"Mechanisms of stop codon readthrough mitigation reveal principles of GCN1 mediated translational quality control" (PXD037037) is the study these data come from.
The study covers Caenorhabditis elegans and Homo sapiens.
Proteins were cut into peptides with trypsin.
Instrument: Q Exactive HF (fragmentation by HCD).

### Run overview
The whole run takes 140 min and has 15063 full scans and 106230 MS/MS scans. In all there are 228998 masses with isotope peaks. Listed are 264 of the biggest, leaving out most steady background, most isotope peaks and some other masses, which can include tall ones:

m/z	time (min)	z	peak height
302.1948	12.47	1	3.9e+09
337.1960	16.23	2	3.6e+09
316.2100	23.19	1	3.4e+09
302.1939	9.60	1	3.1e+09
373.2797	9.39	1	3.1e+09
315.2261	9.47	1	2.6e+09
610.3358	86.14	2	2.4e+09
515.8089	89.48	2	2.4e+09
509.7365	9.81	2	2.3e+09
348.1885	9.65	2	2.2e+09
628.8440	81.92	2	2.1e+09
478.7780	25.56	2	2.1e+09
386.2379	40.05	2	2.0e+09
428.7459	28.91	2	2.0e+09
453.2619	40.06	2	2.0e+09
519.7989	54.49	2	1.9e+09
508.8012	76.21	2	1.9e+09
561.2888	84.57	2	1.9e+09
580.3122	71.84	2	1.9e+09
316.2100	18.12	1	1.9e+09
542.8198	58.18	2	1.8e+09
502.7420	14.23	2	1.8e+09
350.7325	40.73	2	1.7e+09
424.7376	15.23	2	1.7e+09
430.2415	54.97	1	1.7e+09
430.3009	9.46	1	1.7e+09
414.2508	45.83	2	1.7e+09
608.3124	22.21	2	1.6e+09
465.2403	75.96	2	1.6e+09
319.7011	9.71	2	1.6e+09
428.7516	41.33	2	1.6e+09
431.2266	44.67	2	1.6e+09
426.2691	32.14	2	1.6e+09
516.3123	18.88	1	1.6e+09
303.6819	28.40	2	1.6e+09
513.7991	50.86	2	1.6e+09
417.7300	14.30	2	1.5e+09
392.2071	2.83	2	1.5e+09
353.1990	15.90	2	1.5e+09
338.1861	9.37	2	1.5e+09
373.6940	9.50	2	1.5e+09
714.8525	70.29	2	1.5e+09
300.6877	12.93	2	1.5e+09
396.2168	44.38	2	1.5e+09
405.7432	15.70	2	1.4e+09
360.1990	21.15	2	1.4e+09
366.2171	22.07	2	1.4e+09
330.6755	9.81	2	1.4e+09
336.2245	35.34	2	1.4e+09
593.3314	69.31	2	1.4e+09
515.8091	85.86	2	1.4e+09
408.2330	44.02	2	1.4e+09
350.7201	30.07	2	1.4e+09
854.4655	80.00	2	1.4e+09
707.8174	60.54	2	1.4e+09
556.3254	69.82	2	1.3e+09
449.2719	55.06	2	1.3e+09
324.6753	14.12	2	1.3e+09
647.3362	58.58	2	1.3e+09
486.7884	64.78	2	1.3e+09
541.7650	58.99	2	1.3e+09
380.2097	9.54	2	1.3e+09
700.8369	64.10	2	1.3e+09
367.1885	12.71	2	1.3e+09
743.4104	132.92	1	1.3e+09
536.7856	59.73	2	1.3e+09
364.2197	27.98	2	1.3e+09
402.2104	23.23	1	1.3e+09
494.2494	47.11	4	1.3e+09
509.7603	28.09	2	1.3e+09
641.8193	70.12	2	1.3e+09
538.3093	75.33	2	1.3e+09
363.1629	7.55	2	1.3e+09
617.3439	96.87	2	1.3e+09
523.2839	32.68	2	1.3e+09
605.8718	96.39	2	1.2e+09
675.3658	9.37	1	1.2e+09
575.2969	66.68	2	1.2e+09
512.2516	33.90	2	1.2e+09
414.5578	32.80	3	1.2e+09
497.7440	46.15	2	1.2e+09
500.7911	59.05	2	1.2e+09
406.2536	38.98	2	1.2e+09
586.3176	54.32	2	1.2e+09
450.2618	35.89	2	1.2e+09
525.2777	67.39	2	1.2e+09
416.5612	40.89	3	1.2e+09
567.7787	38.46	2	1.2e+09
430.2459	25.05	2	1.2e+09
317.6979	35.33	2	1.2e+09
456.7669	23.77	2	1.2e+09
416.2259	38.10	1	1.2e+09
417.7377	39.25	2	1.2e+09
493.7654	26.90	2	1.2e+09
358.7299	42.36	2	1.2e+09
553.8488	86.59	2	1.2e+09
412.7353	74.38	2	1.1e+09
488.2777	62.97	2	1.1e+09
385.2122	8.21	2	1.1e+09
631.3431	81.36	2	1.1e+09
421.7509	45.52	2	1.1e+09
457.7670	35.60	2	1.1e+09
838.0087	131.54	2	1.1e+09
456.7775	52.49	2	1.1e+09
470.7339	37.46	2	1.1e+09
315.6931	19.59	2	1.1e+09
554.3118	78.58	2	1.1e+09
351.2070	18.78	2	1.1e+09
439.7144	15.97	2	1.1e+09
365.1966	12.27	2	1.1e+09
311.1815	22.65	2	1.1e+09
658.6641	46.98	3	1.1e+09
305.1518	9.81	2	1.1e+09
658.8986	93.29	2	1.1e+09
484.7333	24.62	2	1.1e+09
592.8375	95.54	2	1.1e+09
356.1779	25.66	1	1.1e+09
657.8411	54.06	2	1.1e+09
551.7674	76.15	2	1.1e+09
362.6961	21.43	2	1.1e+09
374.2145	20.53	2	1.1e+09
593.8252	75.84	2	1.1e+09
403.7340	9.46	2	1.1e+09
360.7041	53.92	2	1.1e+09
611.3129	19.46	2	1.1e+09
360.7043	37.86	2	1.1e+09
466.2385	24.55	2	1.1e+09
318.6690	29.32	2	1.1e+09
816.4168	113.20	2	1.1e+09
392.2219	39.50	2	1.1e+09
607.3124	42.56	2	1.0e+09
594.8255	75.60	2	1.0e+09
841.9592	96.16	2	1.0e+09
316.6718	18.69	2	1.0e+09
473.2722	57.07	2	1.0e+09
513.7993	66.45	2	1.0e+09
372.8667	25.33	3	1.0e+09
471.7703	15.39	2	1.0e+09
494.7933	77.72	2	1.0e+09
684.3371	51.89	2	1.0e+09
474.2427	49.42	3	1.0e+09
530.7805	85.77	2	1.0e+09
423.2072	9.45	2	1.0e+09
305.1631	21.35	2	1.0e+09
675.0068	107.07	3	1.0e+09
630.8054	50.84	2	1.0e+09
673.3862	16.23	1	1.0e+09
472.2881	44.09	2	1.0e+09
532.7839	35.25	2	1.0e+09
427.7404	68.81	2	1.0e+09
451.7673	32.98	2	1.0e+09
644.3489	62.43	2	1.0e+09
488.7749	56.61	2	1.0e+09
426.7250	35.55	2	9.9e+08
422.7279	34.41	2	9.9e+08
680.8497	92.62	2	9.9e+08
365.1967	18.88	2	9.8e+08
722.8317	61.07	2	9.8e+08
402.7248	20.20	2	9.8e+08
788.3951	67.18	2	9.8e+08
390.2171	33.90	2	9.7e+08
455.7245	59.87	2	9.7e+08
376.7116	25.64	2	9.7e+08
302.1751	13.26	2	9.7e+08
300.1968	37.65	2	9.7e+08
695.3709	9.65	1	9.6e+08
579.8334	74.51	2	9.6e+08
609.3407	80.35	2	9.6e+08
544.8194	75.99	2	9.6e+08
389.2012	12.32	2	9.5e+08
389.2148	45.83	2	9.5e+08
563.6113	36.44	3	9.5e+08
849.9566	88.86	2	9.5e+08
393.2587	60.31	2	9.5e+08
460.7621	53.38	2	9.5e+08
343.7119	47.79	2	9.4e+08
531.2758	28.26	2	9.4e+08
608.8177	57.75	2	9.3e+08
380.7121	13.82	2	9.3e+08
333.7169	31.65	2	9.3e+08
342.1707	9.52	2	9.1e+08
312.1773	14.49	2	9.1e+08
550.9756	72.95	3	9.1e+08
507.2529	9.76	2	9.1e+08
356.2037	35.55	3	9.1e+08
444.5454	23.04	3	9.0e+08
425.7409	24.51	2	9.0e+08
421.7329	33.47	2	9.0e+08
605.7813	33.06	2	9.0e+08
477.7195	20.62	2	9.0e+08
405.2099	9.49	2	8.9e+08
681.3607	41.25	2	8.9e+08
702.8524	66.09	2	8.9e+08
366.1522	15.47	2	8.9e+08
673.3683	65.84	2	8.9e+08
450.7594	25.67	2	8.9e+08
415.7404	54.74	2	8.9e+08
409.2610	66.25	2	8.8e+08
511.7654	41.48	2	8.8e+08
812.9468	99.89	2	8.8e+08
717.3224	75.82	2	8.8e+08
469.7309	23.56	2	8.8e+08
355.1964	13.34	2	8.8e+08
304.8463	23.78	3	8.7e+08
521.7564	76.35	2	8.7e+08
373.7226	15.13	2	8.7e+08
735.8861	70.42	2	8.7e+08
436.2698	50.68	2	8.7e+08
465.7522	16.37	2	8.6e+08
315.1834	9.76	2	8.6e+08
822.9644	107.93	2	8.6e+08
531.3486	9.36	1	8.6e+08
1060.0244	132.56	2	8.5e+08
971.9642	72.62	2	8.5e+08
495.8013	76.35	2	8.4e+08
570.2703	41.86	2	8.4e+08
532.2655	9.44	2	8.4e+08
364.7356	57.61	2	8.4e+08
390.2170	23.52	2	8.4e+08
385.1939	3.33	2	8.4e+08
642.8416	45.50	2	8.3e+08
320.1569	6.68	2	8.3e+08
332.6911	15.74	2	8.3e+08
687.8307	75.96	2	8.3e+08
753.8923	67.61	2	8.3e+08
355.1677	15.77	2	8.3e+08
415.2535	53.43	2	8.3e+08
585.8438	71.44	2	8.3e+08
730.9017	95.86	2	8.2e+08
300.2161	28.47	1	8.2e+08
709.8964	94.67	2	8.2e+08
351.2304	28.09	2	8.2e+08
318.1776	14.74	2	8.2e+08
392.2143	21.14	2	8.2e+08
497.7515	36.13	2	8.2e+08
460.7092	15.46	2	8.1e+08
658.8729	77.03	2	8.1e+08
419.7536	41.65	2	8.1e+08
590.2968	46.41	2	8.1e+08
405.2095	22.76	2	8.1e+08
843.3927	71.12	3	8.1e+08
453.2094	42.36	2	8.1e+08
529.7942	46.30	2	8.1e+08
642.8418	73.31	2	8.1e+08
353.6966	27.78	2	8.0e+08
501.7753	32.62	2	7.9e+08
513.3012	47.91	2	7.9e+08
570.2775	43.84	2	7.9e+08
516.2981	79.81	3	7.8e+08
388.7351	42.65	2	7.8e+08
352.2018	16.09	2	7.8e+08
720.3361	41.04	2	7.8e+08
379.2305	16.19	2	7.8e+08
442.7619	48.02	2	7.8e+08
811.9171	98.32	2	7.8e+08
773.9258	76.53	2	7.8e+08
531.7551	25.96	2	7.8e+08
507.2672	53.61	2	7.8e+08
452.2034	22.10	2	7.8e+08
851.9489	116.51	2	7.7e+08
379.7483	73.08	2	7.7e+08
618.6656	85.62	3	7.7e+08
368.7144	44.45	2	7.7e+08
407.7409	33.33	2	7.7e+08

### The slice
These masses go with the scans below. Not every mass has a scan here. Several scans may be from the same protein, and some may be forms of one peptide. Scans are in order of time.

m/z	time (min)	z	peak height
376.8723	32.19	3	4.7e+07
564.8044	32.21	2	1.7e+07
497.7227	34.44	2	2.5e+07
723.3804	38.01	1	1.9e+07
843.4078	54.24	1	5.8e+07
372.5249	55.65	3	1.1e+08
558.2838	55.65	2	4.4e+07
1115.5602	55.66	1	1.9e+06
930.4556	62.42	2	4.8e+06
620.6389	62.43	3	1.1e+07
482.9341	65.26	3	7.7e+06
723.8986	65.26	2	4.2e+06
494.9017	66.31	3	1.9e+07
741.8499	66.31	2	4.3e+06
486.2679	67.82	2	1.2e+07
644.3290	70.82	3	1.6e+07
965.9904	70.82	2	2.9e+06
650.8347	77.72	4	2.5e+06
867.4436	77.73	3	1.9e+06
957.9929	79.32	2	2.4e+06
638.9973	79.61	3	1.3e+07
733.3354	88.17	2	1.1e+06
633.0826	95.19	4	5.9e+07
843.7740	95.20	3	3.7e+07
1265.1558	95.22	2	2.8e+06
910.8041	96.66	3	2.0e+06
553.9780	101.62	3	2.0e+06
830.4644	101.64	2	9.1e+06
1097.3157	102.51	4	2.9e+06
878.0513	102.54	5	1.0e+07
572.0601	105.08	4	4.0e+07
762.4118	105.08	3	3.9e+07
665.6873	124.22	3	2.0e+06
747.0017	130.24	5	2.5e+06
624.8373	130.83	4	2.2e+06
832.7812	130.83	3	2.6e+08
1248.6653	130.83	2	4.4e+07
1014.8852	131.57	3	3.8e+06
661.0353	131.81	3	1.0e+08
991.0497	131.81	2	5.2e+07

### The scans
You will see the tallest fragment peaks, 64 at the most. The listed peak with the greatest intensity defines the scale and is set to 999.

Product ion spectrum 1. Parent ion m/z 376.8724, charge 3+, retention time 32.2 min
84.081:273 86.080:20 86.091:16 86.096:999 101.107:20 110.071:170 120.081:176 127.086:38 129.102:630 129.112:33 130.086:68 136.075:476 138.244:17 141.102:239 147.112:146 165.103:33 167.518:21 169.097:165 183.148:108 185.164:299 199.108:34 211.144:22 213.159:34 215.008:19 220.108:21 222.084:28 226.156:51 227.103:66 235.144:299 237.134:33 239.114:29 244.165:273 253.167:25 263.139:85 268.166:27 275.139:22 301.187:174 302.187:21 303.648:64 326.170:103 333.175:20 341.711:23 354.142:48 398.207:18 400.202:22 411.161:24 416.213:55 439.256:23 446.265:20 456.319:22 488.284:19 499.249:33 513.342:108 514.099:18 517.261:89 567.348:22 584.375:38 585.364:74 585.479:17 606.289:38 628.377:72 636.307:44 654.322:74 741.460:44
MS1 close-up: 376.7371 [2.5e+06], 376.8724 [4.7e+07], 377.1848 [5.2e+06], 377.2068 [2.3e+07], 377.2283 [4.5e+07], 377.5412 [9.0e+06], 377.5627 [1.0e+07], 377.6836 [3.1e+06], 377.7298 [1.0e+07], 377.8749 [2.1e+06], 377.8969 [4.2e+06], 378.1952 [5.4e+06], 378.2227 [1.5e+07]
Top candidate: LVYVHTN(deam)GPK
Match confidence: 0.99
Source protein: ATP-dependent RNA helicase DHX30 (DHX30, Q7L2E3, Homo sapiens)
Ion assignments:
mz,ion
86.096,imm(L/I)
129.102,y1-H2O+
136.075,imm(Y)
235.144,VY-CO internal
185.164,a2+
84.081,imm(K-NH3)
244.165,y2+
301.187,y3+
110.071,imm(H)
147.112,y1+
517.261,y5+
263.139,VY internal
654.322,y6+
130.086,y1-NH3+
416.213,y4+
226.156,y2-H2O+
354.142,HTN(deam) internal
636.307,y6-H2O+
213.159,b2+
237.134,VH internal
499.249,y5-H2O+
239.114,HT internal
411.161,HTN(deam)G internal
101.107,imm(K)

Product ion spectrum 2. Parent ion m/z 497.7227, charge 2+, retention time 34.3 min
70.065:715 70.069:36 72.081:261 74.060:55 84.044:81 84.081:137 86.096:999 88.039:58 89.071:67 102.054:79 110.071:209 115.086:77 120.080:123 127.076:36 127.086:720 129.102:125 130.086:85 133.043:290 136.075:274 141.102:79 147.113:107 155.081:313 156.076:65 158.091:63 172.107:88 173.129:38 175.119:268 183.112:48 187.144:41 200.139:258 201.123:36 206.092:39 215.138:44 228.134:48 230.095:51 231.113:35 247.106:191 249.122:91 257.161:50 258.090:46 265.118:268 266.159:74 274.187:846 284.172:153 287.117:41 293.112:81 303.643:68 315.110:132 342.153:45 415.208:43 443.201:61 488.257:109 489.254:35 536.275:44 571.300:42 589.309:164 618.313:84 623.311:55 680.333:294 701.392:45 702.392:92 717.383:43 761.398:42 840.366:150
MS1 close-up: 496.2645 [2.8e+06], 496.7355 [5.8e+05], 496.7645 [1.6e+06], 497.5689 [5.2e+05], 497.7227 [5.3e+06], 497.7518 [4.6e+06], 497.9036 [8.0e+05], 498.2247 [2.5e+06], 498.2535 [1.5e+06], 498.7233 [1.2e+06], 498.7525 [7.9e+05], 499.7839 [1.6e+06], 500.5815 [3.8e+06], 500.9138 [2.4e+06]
Top candidate: GPC(cam)GSFDVR
Match confidence: 0.99
Source protein: ATP-dependent RNA helicase DHX30 (DHX30, Q7L2E3, Homo sapiens)
Ion assignments:
mz,ion
274.187,y2+
127.086,a2+
70.065,imm(P)
155.081,b2+
680.333,y6+
133.043,imm(C(cam))
175.119,y1+
72.081,imm(V)
840.366,y7+
315.110,b3+
120.080,imm(F)
303.643,y5-NH3++
158.091,y1-NH3+
88.039,imm(D)
623.311,y5+
230.095,PC(cam)-CO internal
257.161,y2-NH3+
258.090,PC(cam) internal
536.275,y4+
287.117,a3+

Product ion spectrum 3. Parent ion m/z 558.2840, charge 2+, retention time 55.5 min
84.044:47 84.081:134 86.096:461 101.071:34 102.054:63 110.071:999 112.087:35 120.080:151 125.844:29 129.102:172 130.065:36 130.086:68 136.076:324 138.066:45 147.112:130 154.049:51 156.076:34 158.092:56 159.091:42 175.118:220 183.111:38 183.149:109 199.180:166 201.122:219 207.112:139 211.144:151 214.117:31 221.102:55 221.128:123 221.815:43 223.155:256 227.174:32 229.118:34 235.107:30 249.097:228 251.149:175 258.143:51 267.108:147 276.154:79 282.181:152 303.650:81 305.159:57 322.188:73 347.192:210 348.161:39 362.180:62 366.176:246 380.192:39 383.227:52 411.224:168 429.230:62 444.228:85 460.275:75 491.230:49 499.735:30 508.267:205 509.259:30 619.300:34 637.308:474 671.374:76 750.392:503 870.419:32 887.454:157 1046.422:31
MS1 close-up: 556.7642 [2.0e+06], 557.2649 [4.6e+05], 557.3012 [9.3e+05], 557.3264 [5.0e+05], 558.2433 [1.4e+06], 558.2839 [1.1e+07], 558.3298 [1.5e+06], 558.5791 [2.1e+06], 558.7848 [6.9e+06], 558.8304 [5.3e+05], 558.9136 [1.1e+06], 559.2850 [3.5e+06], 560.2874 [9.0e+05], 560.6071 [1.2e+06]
Top candidate: VEHIEWFR
Match confidence: 0.99
Source protein: Small ribosomal subunit protein mS31 (MRPS31, Q92665, Homo sapiens)
Ion assignments:
mz,ion
110.071,imm(H)
750.392,y5+
637.308,y4+
86.096,imm(L/I)
223.155,HI-CO internal
366.176,b3+
249.097,EH-H2O internal
175.118,y1+
201.122,a2+
508.267,y3+
251.149,HI internal
887.454,y6+
120.080,imm(F)
267.108,EH internal
444.228,y6++
322.188,y2+
102.054,imm(E)
362.180,EHI-H2O internal
305.159,y2-NH3+
158.092,y1-NH3+
84.044,imm(E-H2O)
159.091,imm(W)
380.192,EHI internal
112.087,imm(R-NH3)
229.118,b2+
619.300,y4-H2O+
870.419,y6-NH3+

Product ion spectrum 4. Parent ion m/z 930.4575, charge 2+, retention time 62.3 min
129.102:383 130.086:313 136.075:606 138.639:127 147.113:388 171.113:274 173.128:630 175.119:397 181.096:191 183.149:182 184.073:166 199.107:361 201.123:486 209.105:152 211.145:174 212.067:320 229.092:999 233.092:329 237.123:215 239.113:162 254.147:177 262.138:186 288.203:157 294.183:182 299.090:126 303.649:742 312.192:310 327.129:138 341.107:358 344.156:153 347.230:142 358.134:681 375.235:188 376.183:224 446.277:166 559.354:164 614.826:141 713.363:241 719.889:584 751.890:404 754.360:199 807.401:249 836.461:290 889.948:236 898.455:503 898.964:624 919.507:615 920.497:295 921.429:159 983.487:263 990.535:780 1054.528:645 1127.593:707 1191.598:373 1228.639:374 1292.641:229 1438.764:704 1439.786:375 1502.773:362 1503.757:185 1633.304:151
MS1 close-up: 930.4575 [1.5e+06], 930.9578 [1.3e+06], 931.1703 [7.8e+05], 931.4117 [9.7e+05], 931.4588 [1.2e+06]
Top candidate: NNEPLTHAM(ox)YNLASLR
Match confidence: 0.99
Source protein: ATP-dependent RNA helicase DHX30 (DHX30, Q7L2E3, Homo sapiens)
Ion assignments:
mz,ion
229.092,b2+
990.535,y9-CH4SO+
1127.593,y10-CH4SO+
358.134,b3+
1054.528,y9+
898.964,precursor-CH4SO++ isotope
136.075,imm(Y)
719.889,y13-CH4SO++
898.455,precursor-CH4SO++
751.890,y13++
175.119,y1+
1228.639,y11-CH4SO+
1191.598,y10+
1502.773,y13+
341.107,b3-NH3+
212.067,b2-NH3+
312.192,PLT internal
836.461,y7+
983.487,y8+
807.401,y14-H2O++
1292.641,y11+
375.235,y3+
294.183,PLT-H2O internal
446.277,y4+
559.354,y5+
288.203,y2+

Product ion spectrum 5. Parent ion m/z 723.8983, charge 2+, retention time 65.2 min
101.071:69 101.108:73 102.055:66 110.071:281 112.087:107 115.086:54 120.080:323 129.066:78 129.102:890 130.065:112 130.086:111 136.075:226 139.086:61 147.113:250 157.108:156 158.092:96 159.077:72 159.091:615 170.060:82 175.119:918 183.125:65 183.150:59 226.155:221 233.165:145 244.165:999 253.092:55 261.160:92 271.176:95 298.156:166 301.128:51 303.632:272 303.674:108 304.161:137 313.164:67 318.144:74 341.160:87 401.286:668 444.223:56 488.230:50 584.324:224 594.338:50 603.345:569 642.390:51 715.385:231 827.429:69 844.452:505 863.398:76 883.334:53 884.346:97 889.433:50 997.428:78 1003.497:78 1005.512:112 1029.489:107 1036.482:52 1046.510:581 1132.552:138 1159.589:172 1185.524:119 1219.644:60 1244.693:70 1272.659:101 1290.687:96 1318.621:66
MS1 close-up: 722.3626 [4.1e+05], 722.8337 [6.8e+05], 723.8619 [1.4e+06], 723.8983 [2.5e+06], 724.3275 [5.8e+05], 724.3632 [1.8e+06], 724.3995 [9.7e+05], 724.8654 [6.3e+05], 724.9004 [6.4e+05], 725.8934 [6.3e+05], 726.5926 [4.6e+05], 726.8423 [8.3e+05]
Top candidate: RATISLSDSDLLR
Match confidence: 0.99
Source protein: ATP-dependent RNA helicase DHX30 (DHX30, Q7L2E3, Homo sapiens)
Ion assignments:
mz,ion
175.119,y1+
401.286,y3+
1046.510,b10+
603.345,y5+
844.452,b8+
715.385,precursor-NH3++
1159.589,b11+
157.108,y1-H2O+
1005.512,y9+
1029.489,b10-NH3+
112.087,imm(R-NH3)
1272.659,b12+
1290.687,y12+
158.092,y1-NH3+
271.176,y2-NH3+
827.429,b8-NH3+
1219.644,y11+
642.390,b6+
Likely also present: KWENGTFPGWPK, 2+, precursor 723.86. Ions: y1+ 147.113, y2+ 244.165, b3+ 444.223, b7+ 863.398, y9+ 1003.497, y11+ 1318.621

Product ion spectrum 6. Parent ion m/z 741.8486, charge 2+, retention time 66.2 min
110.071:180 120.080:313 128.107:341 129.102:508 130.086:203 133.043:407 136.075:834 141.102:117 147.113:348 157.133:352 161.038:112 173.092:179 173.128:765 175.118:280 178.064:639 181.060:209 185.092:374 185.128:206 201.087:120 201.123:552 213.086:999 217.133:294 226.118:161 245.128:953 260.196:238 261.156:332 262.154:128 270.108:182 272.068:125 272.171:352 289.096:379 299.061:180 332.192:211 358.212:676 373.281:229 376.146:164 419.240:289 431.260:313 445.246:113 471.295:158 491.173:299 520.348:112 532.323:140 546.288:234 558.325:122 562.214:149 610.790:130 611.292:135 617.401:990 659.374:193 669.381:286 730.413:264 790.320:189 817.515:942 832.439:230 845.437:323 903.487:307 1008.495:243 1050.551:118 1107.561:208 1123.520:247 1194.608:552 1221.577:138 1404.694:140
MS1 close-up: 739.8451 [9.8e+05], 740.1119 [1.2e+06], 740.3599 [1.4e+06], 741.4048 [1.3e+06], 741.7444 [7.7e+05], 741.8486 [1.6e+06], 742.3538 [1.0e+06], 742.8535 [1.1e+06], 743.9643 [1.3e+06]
Top candidate: C(cam)QSGFAYHLFPR
Match confidence: 0.99
Source protein: ATP-dependent RNA helicase DHX30 (DHX30, Q7L2E3, Homo sapiens)
Ion assignments:
mz,ion
136.075,imm(Y)
358.212,LFP internal
1194.608,y10+
133.043,a1+
289.096,b2+
272.171,y2+
120.080,imm(F)
903.487,y7+
419.240,y3+
669.381,y5+
175.118,y1+
832.439,y6+
1107.561,y9+
110.071,imm(H)
532.323,y4+
272.068,b2-NH3+
1050.551,y8+

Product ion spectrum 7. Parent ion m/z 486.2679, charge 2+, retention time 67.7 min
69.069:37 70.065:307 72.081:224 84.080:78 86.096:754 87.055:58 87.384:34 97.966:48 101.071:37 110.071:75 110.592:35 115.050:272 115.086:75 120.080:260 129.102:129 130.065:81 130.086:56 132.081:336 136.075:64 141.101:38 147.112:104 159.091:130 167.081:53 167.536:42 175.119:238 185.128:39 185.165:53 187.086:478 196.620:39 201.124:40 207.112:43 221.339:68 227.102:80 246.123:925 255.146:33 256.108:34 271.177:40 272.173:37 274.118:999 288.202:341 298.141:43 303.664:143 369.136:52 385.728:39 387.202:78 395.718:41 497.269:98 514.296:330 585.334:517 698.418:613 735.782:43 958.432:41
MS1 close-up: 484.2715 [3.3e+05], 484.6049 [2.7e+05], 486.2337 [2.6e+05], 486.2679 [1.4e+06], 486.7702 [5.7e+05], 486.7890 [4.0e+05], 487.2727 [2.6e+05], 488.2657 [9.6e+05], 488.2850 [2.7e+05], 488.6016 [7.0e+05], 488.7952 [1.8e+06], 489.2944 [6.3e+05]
Top candidate: SWIAPELR
Match confidence: 0.98
Source protein: ATP-dependent RNA helicase DHX30 (DHX30, Q7L2E3, Homo sapiens)
Ion assignments:
mz,ion
274.118,b2+
246.123,a2+
86.096,imm(L/I)
698.418,y6+
585.334,y5+
288.202,y2+
514.296,y4+
70.065,imm(P)
175.119,y1+
159.091,imm(W)
497.269,y4-NH3+
227.102,PE internal
387.202,b3+
298.141,APE internal
271.177,y2-NH3+
185.128,IA internal
256.108,b2-H2O+

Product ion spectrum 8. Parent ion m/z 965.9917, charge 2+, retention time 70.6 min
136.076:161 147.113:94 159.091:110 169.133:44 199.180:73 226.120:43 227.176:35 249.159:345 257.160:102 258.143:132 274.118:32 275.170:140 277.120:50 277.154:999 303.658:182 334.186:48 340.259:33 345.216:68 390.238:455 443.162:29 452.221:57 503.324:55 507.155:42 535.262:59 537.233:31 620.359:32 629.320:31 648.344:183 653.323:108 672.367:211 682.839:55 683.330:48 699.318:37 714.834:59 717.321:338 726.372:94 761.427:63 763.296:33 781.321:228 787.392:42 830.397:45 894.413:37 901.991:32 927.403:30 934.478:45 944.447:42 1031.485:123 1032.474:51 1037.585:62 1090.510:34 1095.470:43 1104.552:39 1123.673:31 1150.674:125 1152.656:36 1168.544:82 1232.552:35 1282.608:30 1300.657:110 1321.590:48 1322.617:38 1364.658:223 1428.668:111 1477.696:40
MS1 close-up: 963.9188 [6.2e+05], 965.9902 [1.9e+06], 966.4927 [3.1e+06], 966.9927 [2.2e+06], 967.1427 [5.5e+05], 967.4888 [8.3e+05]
Top candidate: YLILPVHSNIPM(ox)M(ox)DQK
Match confidence: 0.99
Source protein: ATP-dependent RNA helicase DHX30 (DHX30, Q7L2E3, Homo sapiens)
Ion assignments:
mz,ion
277.154,b2+
390.238,b3+
249.159,a2+
717.321,y6-CH4SO+
781.321,y6+
1364.658,y12-CH4SO+
648.344,PVHSNI internal
136.076,imm(Y)
275.170,y2+
258.143,y2-NH3+
1150.674,b10+
1031.485,y9-CH4SO+
1428.668,y12+
257.160,y2-H2O+
147.113,y1+
1168.544,y10-CH4SO+
199.180,LI-CO internal
1037.585,b9+
535.262,PVHSN internal
714.834,y12++
503.324,b4+
682.839,y12-CH4SO++
334.186,PVH internal
1095.470,y9+
507.155,PM(ox)M(ox)D internal
944.447,y8-CH4SO+
894.413,y7+
1232.552,y10+
227.176,LI internal
340.259,LIL internal
763.296,y6-H2O+
537.233,y4+

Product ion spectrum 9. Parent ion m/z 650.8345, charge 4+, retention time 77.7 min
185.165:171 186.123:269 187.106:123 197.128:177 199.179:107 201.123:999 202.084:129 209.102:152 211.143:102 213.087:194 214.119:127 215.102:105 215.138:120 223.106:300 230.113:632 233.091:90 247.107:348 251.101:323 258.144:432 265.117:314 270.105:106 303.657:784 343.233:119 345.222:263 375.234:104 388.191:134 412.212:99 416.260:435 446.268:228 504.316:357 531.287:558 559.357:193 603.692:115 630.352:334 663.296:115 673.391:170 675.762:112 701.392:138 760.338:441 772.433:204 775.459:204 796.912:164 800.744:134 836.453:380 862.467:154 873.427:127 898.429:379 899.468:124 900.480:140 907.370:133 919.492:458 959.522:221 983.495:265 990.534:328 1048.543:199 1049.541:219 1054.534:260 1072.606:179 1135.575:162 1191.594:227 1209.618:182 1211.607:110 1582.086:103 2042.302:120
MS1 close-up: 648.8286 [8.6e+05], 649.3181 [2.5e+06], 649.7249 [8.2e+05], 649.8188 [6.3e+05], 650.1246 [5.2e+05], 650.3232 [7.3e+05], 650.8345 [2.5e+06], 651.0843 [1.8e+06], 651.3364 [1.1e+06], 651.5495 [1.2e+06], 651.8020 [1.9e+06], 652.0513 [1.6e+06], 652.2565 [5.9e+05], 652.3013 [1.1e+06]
Against scan 4, this peptide measures about 740.41 Da heavier. Shared peaks include that scan's y3+, y4+, y5+, y7+, y8+, y9+ and y10+.
Top candidate: SLGLVDRNNEPLTHAM(ox)YNLASLR
Match confidence: 0.99
Source protein: ATP-dependent RNA helicase DHX30 (DHX30, Q7L2E3, Homo sapiens)
Ion assignments:
mz,ion
201.123,b2+
919.492,y8-CH4SO+
258.144,b3+
836.453,y7+
990.534,y9-CH4SO+
983.495,y8+
1054.534,y9+
446.268,y4+
1191.594,y10+
559.357,y5+
673.391,y6+
800.744,y21+++
873.427,y15++
375.234,y3+

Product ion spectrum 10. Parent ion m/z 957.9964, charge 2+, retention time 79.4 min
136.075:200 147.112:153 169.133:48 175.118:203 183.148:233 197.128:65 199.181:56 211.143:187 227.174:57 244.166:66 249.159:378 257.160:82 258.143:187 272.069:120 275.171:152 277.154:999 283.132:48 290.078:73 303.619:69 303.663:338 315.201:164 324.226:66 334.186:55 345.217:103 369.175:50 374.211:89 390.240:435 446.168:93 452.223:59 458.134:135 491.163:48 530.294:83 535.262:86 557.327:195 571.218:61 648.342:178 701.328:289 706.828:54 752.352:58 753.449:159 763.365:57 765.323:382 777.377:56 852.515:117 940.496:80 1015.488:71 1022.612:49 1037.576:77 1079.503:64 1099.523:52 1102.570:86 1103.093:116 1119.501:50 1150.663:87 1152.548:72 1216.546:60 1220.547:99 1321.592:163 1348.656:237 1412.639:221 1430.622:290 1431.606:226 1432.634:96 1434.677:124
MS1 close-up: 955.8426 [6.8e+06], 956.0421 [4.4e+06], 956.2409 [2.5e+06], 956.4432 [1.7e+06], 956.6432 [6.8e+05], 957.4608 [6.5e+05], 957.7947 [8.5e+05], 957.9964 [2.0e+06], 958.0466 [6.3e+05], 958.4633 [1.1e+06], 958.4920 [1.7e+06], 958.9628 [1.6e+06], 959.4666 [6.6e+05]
Compared with scan 8, the neutral mass is about 15.99 Da lighter. Recurring here: scan 8's b2+, b3+, b9+, b10+, y1+ and y2+. Moved by the same mass, divided by the ion's charge: scan 8's y6+ to 765.323, y9+ to 1079.503, y10+ to 1216.546, y12++ to 706.828.
Top candidate: YLILPVHSNIPM(ox)MDQK
Match confidence: 0.50
Other possibilities: YLILPVHSNIPMM(ox)DQK, probability 0.50
Source protein: ATP-dependent RNA helicase DHX30 (DHX30, Q7L2E3, Homo sapiens)
Ion assignments (top candidate):
mz,ion
277.154,b2+
390.240,b3+
765.323,y6+
249.159,a2+
701.328,y6-CH4SO+
1348.656,y12-CH4SO+
1412.639,y12+
136.075,imm(Y)
258.143,y2-NH3+
648.342,PVHSNI internal
147.112,y1+
275.171,y2+
1150.663,b10+
535.262,PVHSN internal
257.160,y2-H2O+
1037.576,b9+
1152.548,y10-CH4SO+
1015.488,y9-CH4SO+
324.226,ILP internal
1079.503,y9+
1216.546,y10+
452.223,HSNI internal
763.365,y13++
334.186,PVH internal
706.828,y12++
491.163,PM(ox)MD internal
Likely also present: GDVPILTTEDDMVSQPAK, 2+, precursor 958.47. Ions: y3+ 315.201, b4+ 369.175, y5+ 530.294, y10+ 1119.501, y11+ 1220.547, y12+ 1321.592, y13+ 1434.677

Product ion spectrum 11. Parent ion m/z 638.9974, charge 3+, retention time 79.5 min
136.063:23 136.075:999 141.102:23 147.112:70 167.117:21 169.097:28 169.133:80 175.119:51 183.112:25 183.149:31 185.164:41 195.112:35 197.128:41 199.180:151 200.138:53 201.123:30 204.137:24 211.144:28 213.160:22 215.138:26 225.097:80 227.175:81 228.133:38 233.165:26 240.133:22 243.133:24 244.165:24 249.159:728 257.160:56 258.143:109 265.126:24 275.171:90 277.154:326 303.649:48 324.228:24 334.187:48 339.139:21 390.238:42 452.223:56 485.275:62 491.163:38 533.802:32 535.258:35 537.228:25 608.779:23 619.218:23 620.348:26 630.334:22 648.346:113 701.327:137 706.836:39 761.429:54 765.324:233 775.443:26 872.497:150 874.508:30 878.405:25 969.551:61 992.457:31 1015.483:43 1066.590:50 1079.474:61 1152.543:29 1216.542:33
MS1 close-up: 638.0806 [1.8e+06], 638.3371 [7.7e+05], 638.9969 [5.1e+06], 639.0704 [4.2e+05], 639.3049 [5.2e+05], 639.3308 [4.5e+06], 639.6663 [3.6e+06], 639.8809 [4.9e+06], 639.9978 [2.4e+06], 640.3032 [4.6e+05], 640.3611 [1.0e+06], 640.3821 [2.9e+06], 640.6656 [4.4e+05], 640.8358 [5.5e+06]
Against scan 8, this peptide measures about 16.00 Da lighter. Shared peaks include scan 8's b2+, b3+, y1+, y2+ and y4+. Shifted by that mass, divided by the ion's charge: that scan's y6+ to 765.324, y7+ to 878.405, y9+ to 1079.474, y10+ to 1216.542, y12++ to 706.836.
Top candidate: YLILPVHSNIPMM(ox)DQK
Match confidence: 0.80
Other possibilities: YLILPVHSNIPM(ox)MDQK, probability 0.20
Source protein: ATP-dependent RNA helicase DHX30 (DHX30, Q7L2E3, Homo sapiens)
Ion assignments (top candidate):
mz,ion
136.075,imm(Y)
249.159,a2+
277.154,b2+
765.324,y6+
199.180,LI-CO internal
701.327,y6-CH4SO+
648.346,PVHSNI internal
258.143,y2-NH3+
275.171,y2+
227.175,LI internal
169.133,PV-CO internal
225.097,HS internal
147.112,y1+
1079.474,y9+
257.160,y2-H2O+
452.223,HSNI internal
200.138,NI-CO internal
334.187,PVH internal
1015.483,y9-CH4SO+
390.238,b3+
197.128,PV internal
706.836,y12++
491.163,PMM(ox)D internal
228.133,NI internal
535.258,PVHSN internal
1216.542,y10+
183.149,LP-CO internal
992.457,y8+
1152.543,y10-CH4SO+
211.144,LP internal
878.405,y7+
537.228,y4+
324.228,ILP internal
619.218,PMM(ox)DQ internal
608.779,y10++
339.139,HSN internal

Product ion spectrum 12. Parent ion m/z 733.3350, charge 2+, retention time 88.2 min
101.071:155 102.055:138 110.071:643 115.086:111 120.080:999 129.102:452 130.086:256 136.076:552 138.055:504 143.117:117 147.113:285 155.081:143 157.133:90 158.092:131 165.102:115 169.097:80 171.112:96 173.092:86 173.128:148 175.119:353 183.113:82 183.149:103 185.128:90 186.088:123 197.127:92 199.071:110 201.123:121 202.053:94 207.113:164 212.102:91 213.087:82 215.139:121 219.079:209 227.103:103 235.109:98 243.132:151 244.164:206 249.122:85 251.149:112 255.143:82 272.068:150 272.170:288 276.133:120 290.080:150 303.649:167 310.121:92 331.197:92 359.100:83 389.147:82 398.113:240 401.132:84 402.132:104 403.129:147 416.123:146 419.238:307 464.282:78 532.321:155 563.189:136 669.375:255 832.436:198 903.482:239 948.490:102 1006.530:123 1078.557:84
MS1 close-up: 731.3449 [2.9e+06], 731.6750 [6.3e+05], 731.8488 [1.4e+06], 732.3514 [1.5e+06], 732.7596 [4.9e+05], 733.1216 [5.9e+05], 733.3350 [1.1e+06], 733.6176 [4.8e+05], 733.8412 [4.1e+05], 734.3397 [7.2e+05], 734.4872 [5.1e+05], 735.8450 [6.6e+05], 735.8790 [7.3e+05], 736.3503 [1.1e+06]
Against scan 6, the neutral mass is about 17.03 Da lighter. Shared peaks include scan 6's y1+, y2+, y3+, y4+, y5+, y6+ and y7+. Shifted by that mass: that scan's b2+ to 272.068.
Top candidate: C(cam)Q(-nh3)SGFAYHLFPR
Match confidence: 0.75
Other possibilities: another sequence or form, probability 0.25
Source protein: ATP-dependent RNA helicase DHX30 (DHX30, Q7L2E3, Homo sapiens), if the peptide is right
Ion assignments:
mz,ion
120.080,imm(F)
110.071,imm(H)
136.076,imm(Y)
175.119,y1+
419.238,y3+
272.170,y2+
669.375,y5+
398.113,b4-H2O+
903.482,y7+
832.436,y6+
207.113,AY-CO internal
532.321,y4+
272.068,b2+
416.123,b4+
563.189,b5+
158.092,y1-NH3+
276.133,GFA internal
251.149,HL internal
199.071,Q(-nh3)S internal
235.109,AY internal
359.100,b3+
255.143,y2-NH3+

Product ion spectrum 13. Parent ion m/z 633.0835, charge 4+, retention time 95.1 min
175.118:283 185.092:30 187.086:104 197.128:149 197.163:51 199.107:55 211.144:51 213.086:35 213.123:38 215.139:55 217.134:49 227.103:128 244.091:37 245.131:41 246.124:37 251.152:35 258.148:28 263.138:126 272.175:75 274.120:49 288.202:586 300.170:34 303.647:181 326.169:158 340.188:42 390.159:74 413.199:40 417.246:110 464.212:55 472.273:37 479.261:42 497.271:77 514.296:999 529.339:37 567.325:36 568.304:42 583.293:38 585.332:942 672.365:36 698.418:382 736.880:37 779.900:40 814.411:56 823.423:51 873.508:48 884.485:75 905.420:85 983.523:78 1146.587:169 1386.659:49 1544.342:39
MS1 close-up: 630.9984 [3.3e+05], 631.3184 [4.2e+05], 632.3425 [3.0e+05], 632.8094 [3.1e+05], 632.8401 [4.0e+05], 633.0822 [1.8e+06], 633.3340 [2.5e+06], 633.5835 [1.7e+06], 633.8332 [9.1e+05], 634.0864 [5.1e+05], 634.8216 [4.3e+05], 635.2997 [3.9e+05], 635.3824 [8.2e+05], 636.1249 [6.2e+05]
Compared with scan 7, this peptide measures about 1557.78 Da heavier. Shared peaks include scan 7's y1+, y2+, y4+, y5+ and y6+.
Top candidate: KIETFLNHYPVESSWIAPELR
Match confidence: 0.99
Source protein: ATP-dependent RNA helicase DHX30 (DHX30, Q7L2E3, Homo sapiens)
Ion assignments:
mz,ion
514.296,y4+
585.332,y5+
288.202,y2+
698.418,y6+
175.118,y1+
1146.587,b9+
326.169,PVE internal
197.128,PV internal
227.103,PE internal
417.246,y3+
983.523,b8+
497.271,y4-NH3+
272.175,WI-CO internal
884.485,y7+
814.411,b14-H2O++
199.107,PE-CO internal
823.423,b14++
340.188,PEL internal
568.304,y5-NH3+
779.900,b13++
413.199,PVES internal
472.273,b4+
567.325,y5-H2O+
300.170,WI internal

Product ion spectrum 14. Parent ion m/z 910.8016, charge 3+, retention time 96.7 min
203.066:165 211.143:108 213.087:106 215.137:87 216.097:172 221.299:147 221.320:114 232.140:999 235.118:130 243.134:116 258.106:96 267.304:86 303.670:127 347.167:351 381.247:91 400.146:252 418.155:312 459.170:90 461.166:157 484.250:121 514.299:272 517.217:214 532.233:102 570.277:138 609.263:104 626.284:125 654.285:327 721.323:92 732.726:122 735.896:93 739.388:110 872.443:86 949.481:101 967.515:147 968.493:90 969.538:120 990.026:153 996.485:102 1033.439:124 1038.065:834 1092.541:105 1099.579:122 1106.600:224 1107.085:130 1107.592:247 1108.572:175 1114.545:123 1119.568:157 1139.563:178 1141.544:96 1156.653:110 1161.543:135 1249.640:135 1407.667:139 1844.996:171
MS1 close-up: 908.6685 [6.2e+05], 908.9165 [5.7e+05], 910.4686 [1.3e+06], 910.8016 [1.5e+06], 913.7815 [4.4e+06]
Top candidate: DSSQVHPLAVLLLTDGDVHIRDDGR isolated at M+2
Match confidence: 0.90
Source protein: ATP-dependent RNA helicase DHX30 (DHX30, Q7L2E3, Homo sapiens)
Ion assignments:
mz,ion
232.140,y2+
1038.065,y19++
347.167,y3+
654.285,b6+
418.155,b4+
400.146,b4-H2O+
1106.600,y20++
517.217,b5+
1139.563,y10+
216.097,SQ internal
203.066,b2+
967.515,y8+
570.277,y10++
235.118,HP internal
626.284,a6+
484.250,y8++
211.143,PL internal
949.481,y8-H2O+
381.247,PLAV internal
215.137,LT internal
872.443,b17-H2O++

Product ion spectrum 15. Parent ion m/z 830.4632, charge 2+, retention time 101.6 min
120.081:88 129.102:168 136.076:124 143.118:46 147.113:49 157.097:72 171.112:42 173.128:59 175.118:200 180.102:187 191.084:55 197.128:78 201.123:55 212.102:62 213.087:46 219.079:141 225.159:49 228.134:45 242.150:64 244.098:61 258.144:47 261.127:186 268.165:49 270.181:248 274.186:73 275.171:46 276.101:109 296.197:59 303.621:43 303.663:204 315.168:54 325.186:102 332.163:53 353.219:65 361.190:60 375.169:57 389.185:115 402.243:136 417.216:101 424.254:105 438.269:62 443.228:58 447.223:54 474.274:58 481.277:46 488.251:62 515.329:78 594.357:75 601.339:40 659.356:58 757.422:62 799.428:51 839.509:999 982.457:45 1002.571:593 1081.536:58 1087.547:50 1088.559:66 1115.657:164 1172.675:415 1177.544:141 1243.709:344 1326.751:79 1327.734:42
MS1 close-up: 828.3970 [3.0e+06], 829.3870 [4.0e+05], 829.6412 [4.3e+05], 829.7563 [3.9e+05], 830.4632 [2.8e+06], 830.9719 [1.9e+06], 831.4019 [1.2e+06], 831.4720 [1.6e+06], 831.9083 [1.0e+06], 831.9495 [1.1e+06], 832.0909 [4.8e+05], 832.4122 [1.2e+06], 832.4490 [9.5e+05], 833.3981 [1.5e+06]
Top candidate: GVLM(ox)AGLYPNLIQVR
Match confidence: 0.99
Source protein: ATP-dependent RNA helicase DHX30 (DHX30, Q7L2E3, Homo sapiens)
Ion assignments:
mz,ion
839.509,y7+
1002.571,y8+
1172.675,y10+
1243.709,y11+
270.181,b3+
175.118,y1+
261.127,LM(ox) internal
129.102,a2+
1115.657,y9+
219.079,M(ox)A internal
402.243,y3+
136.076,imm(Y)
389.185,LM(ox)AG internal
276.101,M(ox)AG internal
424.254,b5-CH4SO+
325.186,PNL internal
417.216,b4+
1326.751,y12-CH4SO+
515.329,y4+
594.357,b7-CH4SO+
274.186,y2+
157.097,b2+
353.219,b4-CH4SO+
242.150,IQ internal
212.102,PN internal
757.422,b8-CH4SO+
488.251,b5+
438.269,PNLI internal
375.169,YPN internal
191.084,M(ox)A-CO internal
332.163,LM(ox)A internal
143.118,GL-CO internal
481.277,b6-CH4SO+
228.134,NL internal
171.112,GL internal

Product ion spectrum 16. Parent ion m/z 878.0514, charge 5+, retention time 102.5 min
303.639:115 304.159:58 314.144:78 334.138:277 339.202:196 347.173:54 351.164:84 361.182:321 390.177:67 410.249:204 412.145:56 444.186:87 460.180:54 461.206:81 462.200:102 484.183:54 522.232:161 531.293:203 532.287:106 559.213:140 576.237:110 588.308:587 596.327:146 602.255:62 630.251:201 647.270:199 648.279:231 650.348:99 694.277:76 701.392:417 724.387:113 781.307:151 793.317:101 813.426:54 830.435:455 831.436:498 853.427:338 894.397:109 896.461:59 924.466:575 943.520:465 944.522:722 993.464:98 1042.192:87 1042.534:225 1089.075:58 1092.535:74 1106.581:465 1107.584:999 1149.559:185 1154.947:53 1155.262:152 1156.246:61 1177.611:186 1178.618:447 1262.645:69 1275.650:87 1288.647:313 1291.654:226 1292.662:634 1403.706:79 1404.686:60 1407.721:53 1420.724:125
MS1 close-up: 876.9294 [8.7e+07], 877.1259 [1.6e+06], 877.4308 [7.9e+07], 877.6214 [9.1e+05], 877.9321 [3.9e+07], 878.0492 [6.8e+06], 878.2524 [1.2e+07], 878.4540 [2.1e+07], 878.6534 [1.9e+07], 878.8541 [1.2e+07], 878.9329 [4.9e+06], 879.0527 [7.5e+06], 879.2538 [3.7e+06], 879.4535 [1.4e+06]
Top candidate: RGPVWQEAPQLPVDPHRDTILNAIEQHPVVVISGDTGC(cam)GK
Match confidence: 0.90
Source protein: ATP-dependent RNA helicase DHX30 (DHX30, Q7L2E3, Homo sapiens)
Ion assignments:
mz,ion
924.466,b8+
1178.618,y33+++
853.427,b7+
1288.647,y13+
1042.534,y29+++ isotope
410.249,b4+
339.202,PQL internal
1149.559,b10+
522.232,y5+
781.307,y8+
596.327,b5+
724.387,b6+
894.397,y9+
650.348,PQLPVD internal
993.464,y10+
444.186,WQE internal
1042.192,y29+++
694.277,y7+
1092.535,y11+
1262.645,b11+
1407.721,y14-H2O+
1154.947,y32+++

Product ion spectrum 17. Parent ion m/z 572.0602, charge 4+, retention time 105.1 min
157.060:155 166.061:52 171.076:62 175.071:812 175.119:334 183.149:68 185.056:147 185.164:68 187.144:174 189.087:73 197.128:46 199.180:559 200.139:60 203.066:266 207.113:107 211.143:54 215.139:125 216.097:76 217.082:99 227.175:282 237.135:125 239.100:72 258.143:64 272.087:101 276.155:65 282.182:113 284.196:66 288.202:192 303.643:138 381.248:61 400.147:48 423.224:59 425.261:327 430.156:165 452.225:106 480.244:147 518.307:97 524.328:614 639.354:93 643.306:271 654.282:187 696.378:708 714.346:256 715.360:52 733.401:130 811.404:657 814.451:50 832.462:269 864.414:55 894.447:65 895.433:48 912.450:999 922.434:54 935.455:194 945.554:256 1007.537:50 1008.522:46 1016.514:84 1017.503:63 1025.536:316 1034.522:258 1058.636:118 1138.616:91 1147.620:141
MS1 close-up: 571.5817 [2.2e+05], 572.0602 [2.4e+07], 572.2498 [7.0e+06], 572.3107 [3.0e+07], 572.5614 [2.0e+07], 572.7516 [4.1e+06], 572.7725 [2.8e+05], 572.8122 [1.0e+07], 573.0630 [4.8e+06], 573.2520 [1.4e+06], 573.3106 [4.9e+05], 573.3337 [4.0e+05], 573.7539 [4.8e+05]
Top candidate: DSSQVHPLAVLLLTDGDVHIR
Match confidence: 0.99
Source protein: ATP-dependent RNA helicase DHX30 (DHX30, Q7L2E3, Homo sapiens)
Ion assignments:
mz,ion
912.450,y8+
175.071,a2+
696.378,y6+
811.404,y7+
524.328,y4+
199.180,LL-CO internal
175.119,y1+
425.261,y3+
1025.536,y9+
227.175,LL internal
203.066,b2+
1034.522,b10+
935.455,b9+
288.202,y2+
654.282,b6+
187.144,LT-CO internal
185.056,b2-H2O+
215.139,LT internal
237.135,VH internal
282.182,PLA internal
452.225,SQVH internal
272.087,b3-H2O+
217.082,TD internal
639.354,y5+
1138.616,y10+
1016.514,b10-H2O+
216.097,SQ internal
189.087,TD-CO internal
183.149,PL-CO internal
284.196,LAV internal
894.447,y8-H2O+
1017.503,b10-NH3+
381.248,PLAV internal
864.414,b8+
211.143,PL internal
400.147,b4-H2O+
197.128,LT-H2O internal

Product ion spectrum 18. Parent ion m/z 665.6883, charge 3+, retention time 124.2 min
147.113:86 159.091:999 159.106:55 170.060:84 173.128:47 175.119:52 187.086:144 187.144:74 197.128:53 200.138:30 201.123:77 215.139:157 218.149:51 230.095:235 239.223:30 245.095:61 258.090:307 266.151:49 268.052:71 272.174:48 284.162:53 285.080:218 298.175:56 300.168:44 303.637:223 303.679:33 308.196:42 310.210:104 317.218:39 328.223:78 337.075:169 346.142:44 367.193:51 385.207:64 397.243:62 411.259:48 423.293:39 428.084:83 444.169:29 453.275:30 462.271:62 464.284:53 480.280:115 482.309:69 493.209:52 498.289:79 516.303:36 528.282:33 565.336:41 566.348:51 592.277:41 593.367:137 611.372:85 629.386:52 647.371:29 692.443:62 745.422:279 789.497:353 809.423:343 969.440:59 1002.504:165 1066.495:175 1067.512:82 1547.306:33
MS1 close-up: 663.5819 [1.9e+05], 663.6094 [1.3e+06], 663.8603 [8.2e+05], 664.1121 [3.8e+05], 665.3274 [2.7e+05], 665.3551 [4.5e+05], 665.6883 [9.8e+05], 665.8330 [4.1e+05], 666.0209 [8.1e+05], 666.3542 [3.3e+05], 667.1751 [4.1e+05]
Top candidate: LSTLTLLWPC(cam)PM(ox)TFVAK isolated at M+1
Match confidence: 0.98
Source protein: ATP-dependent RNA helicase DHX30 (DHX30, Q7L2E3, Homo sapiens)
Ion assignments:
mz,ion
159.091,imm(W)
809.423,y7+
745.422,y7-CH4SO+
1066.495,y9+
1002.504,y9-CH4SO+
310.210,LTL-H2O internal
147.113,y1+
611.372,b6-H2O+
498.289,b5-H2O+
328.223,LTL internal
201.123,b2+
397.243,b4-H2O+
284.162,b3-H2O+
464.284,y4+
493.209,PM(ox)TF internal
629.386,b6+
218.149,y2+
173.128,a2+
346.142,PM(ox)T internal
592.277,PM(ox)TFV internal
565.336,y5+
317.218,y3+
516.303,b5+
200.138,y2-H2O+
444.169,WPC(cam) internal

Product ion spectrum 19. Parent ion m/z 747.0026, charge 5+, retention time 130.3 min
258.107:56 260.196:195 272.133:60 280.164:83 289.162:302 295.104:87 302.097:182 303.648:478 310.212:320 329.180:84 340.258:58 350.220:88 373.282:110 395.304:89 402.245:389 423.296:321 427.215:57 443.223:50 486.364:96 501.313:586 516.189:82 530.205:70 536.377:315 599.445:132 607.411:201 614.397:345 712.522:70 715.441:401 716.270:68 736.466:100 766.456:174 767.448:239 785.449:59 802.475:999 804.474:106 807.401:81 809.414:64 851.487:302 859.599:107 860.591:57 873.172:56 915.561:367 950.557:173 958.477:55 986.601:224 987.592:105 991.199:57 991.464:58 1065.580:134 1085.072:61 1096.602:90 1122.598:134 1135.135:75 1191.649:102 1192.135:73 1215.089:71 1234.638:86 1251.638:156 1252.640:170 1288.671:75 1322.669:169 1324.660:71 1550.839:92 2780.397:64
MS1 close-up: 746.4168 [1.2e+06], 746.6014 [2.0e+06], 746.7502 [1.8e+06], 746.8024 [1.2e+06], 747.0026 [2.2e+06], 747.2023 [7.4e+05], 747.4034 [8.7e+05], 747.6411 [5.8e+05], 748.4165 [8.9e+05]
Top candidate: LQSNPSLEGVSHVIVDEVHERDVNTDFLLILLK isolated at M+2
Match confidence: 0.85
Other possibilities: another sequence or form, probability 0.15
Source protein: ATP-dependent RNA helicase DHX30 (DHX30, Q7L2E3, Homo sapiens)
Ion assignments:
mz,ion
260.196,y2+
599.445,y5+
373.282,y3+
859.599,y7+
486.364,y4+
329.180,b3+
712.522,y6+
1085.072,y18++
443.223,b4+

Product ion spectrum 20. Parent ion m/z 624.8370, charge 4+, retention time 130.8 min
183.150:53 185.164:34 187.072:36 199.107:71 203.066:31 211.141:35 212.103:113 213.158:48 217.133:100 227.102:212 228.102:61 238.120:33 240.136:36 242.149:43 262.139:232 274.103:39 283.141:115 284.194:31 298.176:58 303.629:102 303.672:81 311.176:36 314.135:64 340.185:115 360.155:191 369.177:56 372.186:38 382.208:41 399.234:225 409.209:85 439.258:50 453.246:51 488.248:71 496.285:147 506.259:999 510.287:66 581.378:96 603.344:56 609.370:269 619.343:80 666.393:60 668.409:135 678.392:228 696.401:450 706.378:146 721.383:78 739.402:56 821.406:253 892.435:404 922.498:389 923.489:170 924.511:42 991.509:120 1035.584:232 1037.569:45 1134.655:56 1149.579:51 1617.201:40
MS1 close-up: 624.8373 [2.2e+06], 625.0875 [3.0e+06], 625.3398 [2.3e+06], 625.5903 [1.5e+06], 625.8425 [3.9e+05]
Top candidate: RIEPLSPELVAAASAVADSLPFDK
Match confidence: 0.99
Source protein: Small ribosomal subunit protein mS31 (MRPS31, Q92665, Homo sapiens)
Ion assignments:
mz,ion
506.259,y4+
696.401,b6+
892.435,y8+
922.498,b8+
609.370,b5+
821.406,y7+
262.139,y2+
1035.584,b9+
678.392,b6-H2O+
399.234,b3+
227.102,EP internal
360.155,PFD internal
496.285,b4+
706.378,y6+
668.409,a6+
991.509,y9+
340.185,IEP internal
581.378,a5+
409.209,y3+
619.343,y5+
488.248,y4-H2O+
199.107,EP-CO internal
510.287,PELVA internal
314.135,SPE internal
298.176,PLS internal
1134.655,b10+
603.344,b11++
1149.579,y11+
453.246,b8-NH3++
213.158,LV internal
242.149,VAA internal
382.208,b3-NH3+
274.103,ADS internal
240.136,b4-NH3++
187.072,AD internal
185.164,LV-CO internal
284.194,LVA internal
203.066,DS internal

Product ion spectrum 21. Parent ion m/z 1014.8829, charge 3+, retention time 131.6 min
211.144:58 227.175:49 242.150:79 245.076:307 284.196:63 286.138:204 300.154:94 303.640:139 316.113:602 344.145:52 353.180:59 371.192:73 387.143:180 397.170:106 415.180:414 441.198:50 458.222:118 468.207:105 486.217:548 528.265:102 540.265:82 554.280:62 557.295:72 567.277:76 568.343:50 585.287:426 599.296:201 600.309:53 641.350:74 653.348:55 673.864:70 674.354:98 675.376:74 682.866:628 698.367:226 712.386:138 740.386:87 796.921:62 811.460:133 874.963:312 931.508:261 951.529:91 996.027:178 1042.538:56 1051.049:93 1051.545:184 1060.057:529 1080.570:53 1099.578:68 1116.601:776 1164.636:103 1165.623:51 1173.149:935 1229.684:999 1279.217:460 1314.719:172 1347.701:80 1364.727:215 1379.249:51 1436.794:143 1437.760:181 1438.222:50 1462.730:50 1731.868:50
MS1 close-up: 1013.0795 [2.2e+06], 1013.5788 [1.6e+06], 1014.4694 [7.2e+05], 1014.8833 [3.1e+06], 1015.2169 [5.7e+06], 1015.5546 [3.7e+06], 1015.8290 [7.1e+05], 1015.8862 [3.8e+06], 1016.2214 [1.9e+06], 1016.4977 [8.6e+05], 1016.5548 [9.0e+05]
Top candidate: AVDEAVILLQEIGVLDQREYLTTLGQR
Match confidence: 0.99
Source protein: ATP-dependent RNA helicase DHX30 (DHX30, Q7L2E3, Homo sapiens)
Ion assignments:
mz,ion
1229.684,y21++
1173.149,y20++
1116.601,y19++
682.866,y11++
316.113,DEA internal
486.217,b5+
1060.057,y18++
1279.217,y22++
585.287,b6+
415.180,b4+
874.963,y15++
245.076,DE internal
931.508,y16++
698.367,b7+
1364.727,y11+
286.138,b3+
1051.545,y18-NH3++
996.027,y17++
1314.719,y23++
811.460,b8+
458.222,a5+
397.170,b4-H2O+
468.207,b5-H2O+
674.354,y11-NH3++
300.154,EAV internal
1051.049,y18-H2O++
951.529,y8+
740.386,y12++
1347.701,y11-NH3+
242.150,LQ internal
567.277,b6-H2O+
675.376,y6+
371.192,LQE internal
557.295,y5-NH3+
673.864,y11-H2O++
284.196,AVI internal
796.921,y13++
353.180,LQE-H2O internal
1080.570,y9+
344.145,VDE internal
1379.249,y24++
1462.730,y12-NH3+
227.175,IL internal

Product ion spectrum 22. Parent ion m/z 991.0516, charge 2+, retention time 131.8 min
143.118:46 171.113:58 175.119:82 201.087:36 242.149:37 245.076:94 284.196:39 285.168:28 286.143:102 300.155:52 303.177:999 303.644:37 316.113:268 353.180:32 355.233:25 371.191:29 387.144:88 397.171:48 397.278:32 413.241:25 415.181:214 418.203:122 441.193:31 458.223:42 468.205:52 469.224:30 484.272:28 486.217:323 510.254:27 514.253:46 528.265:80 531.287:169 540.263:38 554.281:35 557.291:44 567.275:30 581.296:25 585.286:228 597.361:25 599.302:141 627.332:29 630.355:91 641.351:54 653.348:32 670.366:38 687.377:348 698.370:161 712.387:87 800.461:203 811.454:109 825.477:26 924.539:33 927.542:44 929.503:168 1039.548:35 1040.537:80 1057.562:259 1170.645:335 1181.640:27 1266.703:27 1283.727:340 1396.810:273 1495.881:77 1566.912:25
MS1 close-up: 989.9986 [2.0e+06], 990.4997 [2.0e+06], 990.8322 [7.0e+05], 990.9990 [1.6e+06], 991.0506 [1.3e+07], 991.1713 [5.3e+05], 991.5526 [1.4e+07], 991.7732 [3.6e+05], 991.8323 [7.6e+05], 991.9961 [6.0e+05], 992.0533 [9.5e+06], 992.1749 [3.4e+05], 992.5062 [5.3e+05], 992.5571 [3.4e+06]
Compared with scan 21, the neutral mass is about 1061.54 Da lighter. The peaks in common include scan 21's b3+, b4+, b5+, b6+, b7+ and b8+.
Top candidate: AVDEAVILLQEIGVLDQR
Match confidence: 0.99
Source protein: ATP-dependent RNA helicase DHX30 (DHX30, Q7L2E3, Homo sapiens)
Ion assignments:
mz,ion
303.177,y2+
687.377,y6+
1283.727,y11+
1170.645,y10+
486.217,b5+
1396.810,y12+
316.113,DEA internal
1057.562,y9+
585.286,b6+
415.181,b4+
800.461,y7+
531.287,y4+
929.503,y8+
698.370,b7+
418.203,y3+
811.454,b8+
286.143,b3+
245.076,DE internal
630.355,y5+
175.119,y1+
1040.537,y9-NH3+
1495.881,y13+
171.113,b2+
300.155,EAV internal
468.205,b5-H2O+
397.171,b4-H2O+
143.118,a2+
557.291,a6+
458.223,a5+
284.196,AVI internal
242.149,LQ internal
201.087,EA internal
1039.548,y9-H2O+
924.539,b9+
397.278,AVIL internal
353.180,LQE-H2O internal
567.275,b6-H2O+
371.191,LQE internal
285.168,y2-H2O+
484.272,LLQE internal
1181.640,b11+
1266.703,y11-NH3+
413.241,EAVI internal
1566.912,y14+
355.233,LLQ internal

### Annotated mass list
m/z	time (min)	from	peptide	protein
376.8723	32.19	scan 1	LVYVHTN(deam)GPK	DHX30
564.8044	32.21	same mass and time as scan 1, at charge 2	LVYVHTN(deam)GPK	DHX30
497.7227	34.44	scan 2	GPC(cam)GSFDVR	DHX30
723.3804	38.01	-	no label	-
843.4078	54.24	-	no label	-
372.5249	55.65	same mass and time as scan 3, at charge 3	VEHIEWFR	MRPS31
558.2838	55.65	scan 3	VEHIEWFR	MRPS31
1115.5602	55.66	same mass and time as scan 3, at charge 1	VEHIEWFR	MRPS31
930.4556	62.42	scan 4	NNEPLTHAM(ox)YNLASLR	DHX30
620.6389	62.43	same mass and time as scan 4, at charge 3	NNEPLTHAM(ox)YNLASLR	DHX30
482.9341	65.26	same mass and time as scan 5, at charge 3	RATISLSDSDLLR	DHX30
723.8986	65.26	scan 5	RATISLSDSDLLR	DHX30
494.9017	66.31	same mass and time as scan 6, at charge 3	C(cam)QSGFAYHLFPR	DHX30
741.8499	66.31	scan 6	C(cam)QSGFAYHLFPR	DHX30
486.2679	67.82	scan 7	SWIAPELR	DHX30
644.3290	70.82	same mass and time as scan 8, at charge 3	YLILPVHSNIPM(ox)M(ox)DQK	DHX30
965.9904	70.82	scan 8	YLILPVHSNIPM(ox)M(ox)DQK	DHX30
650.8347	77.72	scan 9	SLGLVDRNNEPLTHAM(ox)YNLASLR	DHX30
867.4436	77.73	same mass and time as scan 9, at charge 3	SLGLVDRNNEPLTHAM(ox)YNLASLR	DHX30
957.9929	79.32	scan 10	YLILPVHSNIPM(ox)MDQK (site uncertain)	DHX30
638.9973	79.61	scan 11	YLILPVHSNIPMM(ox)DQK (site uncertain)	DHX30
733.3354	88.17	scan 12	C(cam)Q(-nh3)SGFAYHLFPR (uncertain)	DHX30, if the peptide is right
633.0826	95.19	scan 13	KIETFLNHYPVESSWIAPELR	DHX30
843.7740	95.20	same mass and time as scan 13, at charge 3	KIETFLNHYPVESSWIAPELR	DHX30
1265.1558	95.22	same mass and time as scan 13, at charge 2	KIETFLNHYPVESSWIAPELR	DHX30
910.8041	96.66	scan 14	DSSQVHPLAVLLLTDGDVHIRDDGR isolated at M+2	DHX30
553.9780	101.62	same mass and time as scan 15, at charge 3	GVLM(ox)AGLYPNLIQVR	DHX30
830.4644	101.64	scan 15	GVLM(ox)AGLYPNLIQVR	DHX30
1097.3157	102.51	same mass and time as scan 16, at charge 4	RGPVWQEAPQLPVDPHRDTILNAIEQHPVVVISGDTGC(cam)GK	DHX30
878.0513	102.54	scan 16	RGPVWQEAPQLPVDPHRDTILNAIEQHPVVVISGDTGC(cam)GK	DHX30
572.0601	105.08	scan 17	DSSQVHPLAVLLLTDGDVHIR	DHX30
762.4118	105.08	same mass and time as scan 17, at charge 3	DSSQVHPLAVLLLTDGDVHIR	DHX30
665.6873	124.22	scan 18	LSTLTLLWPC(cam)PM(ox)TFVAK isolated at M+1	DHX30
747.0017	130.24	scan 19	LQSNPSLEGVSHVIVDEVHERDVNTDFLLILLK isolated at M+2	DHX30
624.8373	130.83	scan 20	RIEPLSPELVAAASAVADSLPFDK	MRPS31
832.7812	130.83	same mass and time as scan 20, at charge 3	RIEPLSPELVAAASAVADSLPFDK	MRPS31
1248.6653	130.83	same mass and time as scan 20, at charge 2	RIEPLSPELVAAASAVADSLPFDK	MRPS31
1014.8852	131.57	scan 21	AVDEAVILLQEIGVLDQREYLTTLGQR	DHX30
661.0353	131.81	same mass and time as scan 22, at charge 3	AVDEAVILLQEIGVLDQR	DHX30
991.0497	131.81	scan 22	AVDEAVILLQEIGVLDQR	DHX30

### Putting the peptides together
- Scans 1, 2, 4, 5, 6, 7, 8, 9, 10, 11, 13, 14, 15, 16, 17, 18, 19, 21 and 22: 17 peptides of ATP-dependent RNA helicase DHX30 (DHX30, Q7L2E3, Homo sapiens). These scans cover residues 74-83, 277-293, 314-336, 357-377, 424-463, 544-576, 699-714, 786-797, 847-873, 1017-1031, 1090-1127 and 1181-1189 of its 1194 residues. Scan 12 may belong here too.
- Scans 3 and 20: 2 peptides of Small ribosomal subunit protein mS31 (MRPS31, Q92665, Homo sapiens). These scans cover residues 147-170 and 370-377 of its 395 residues.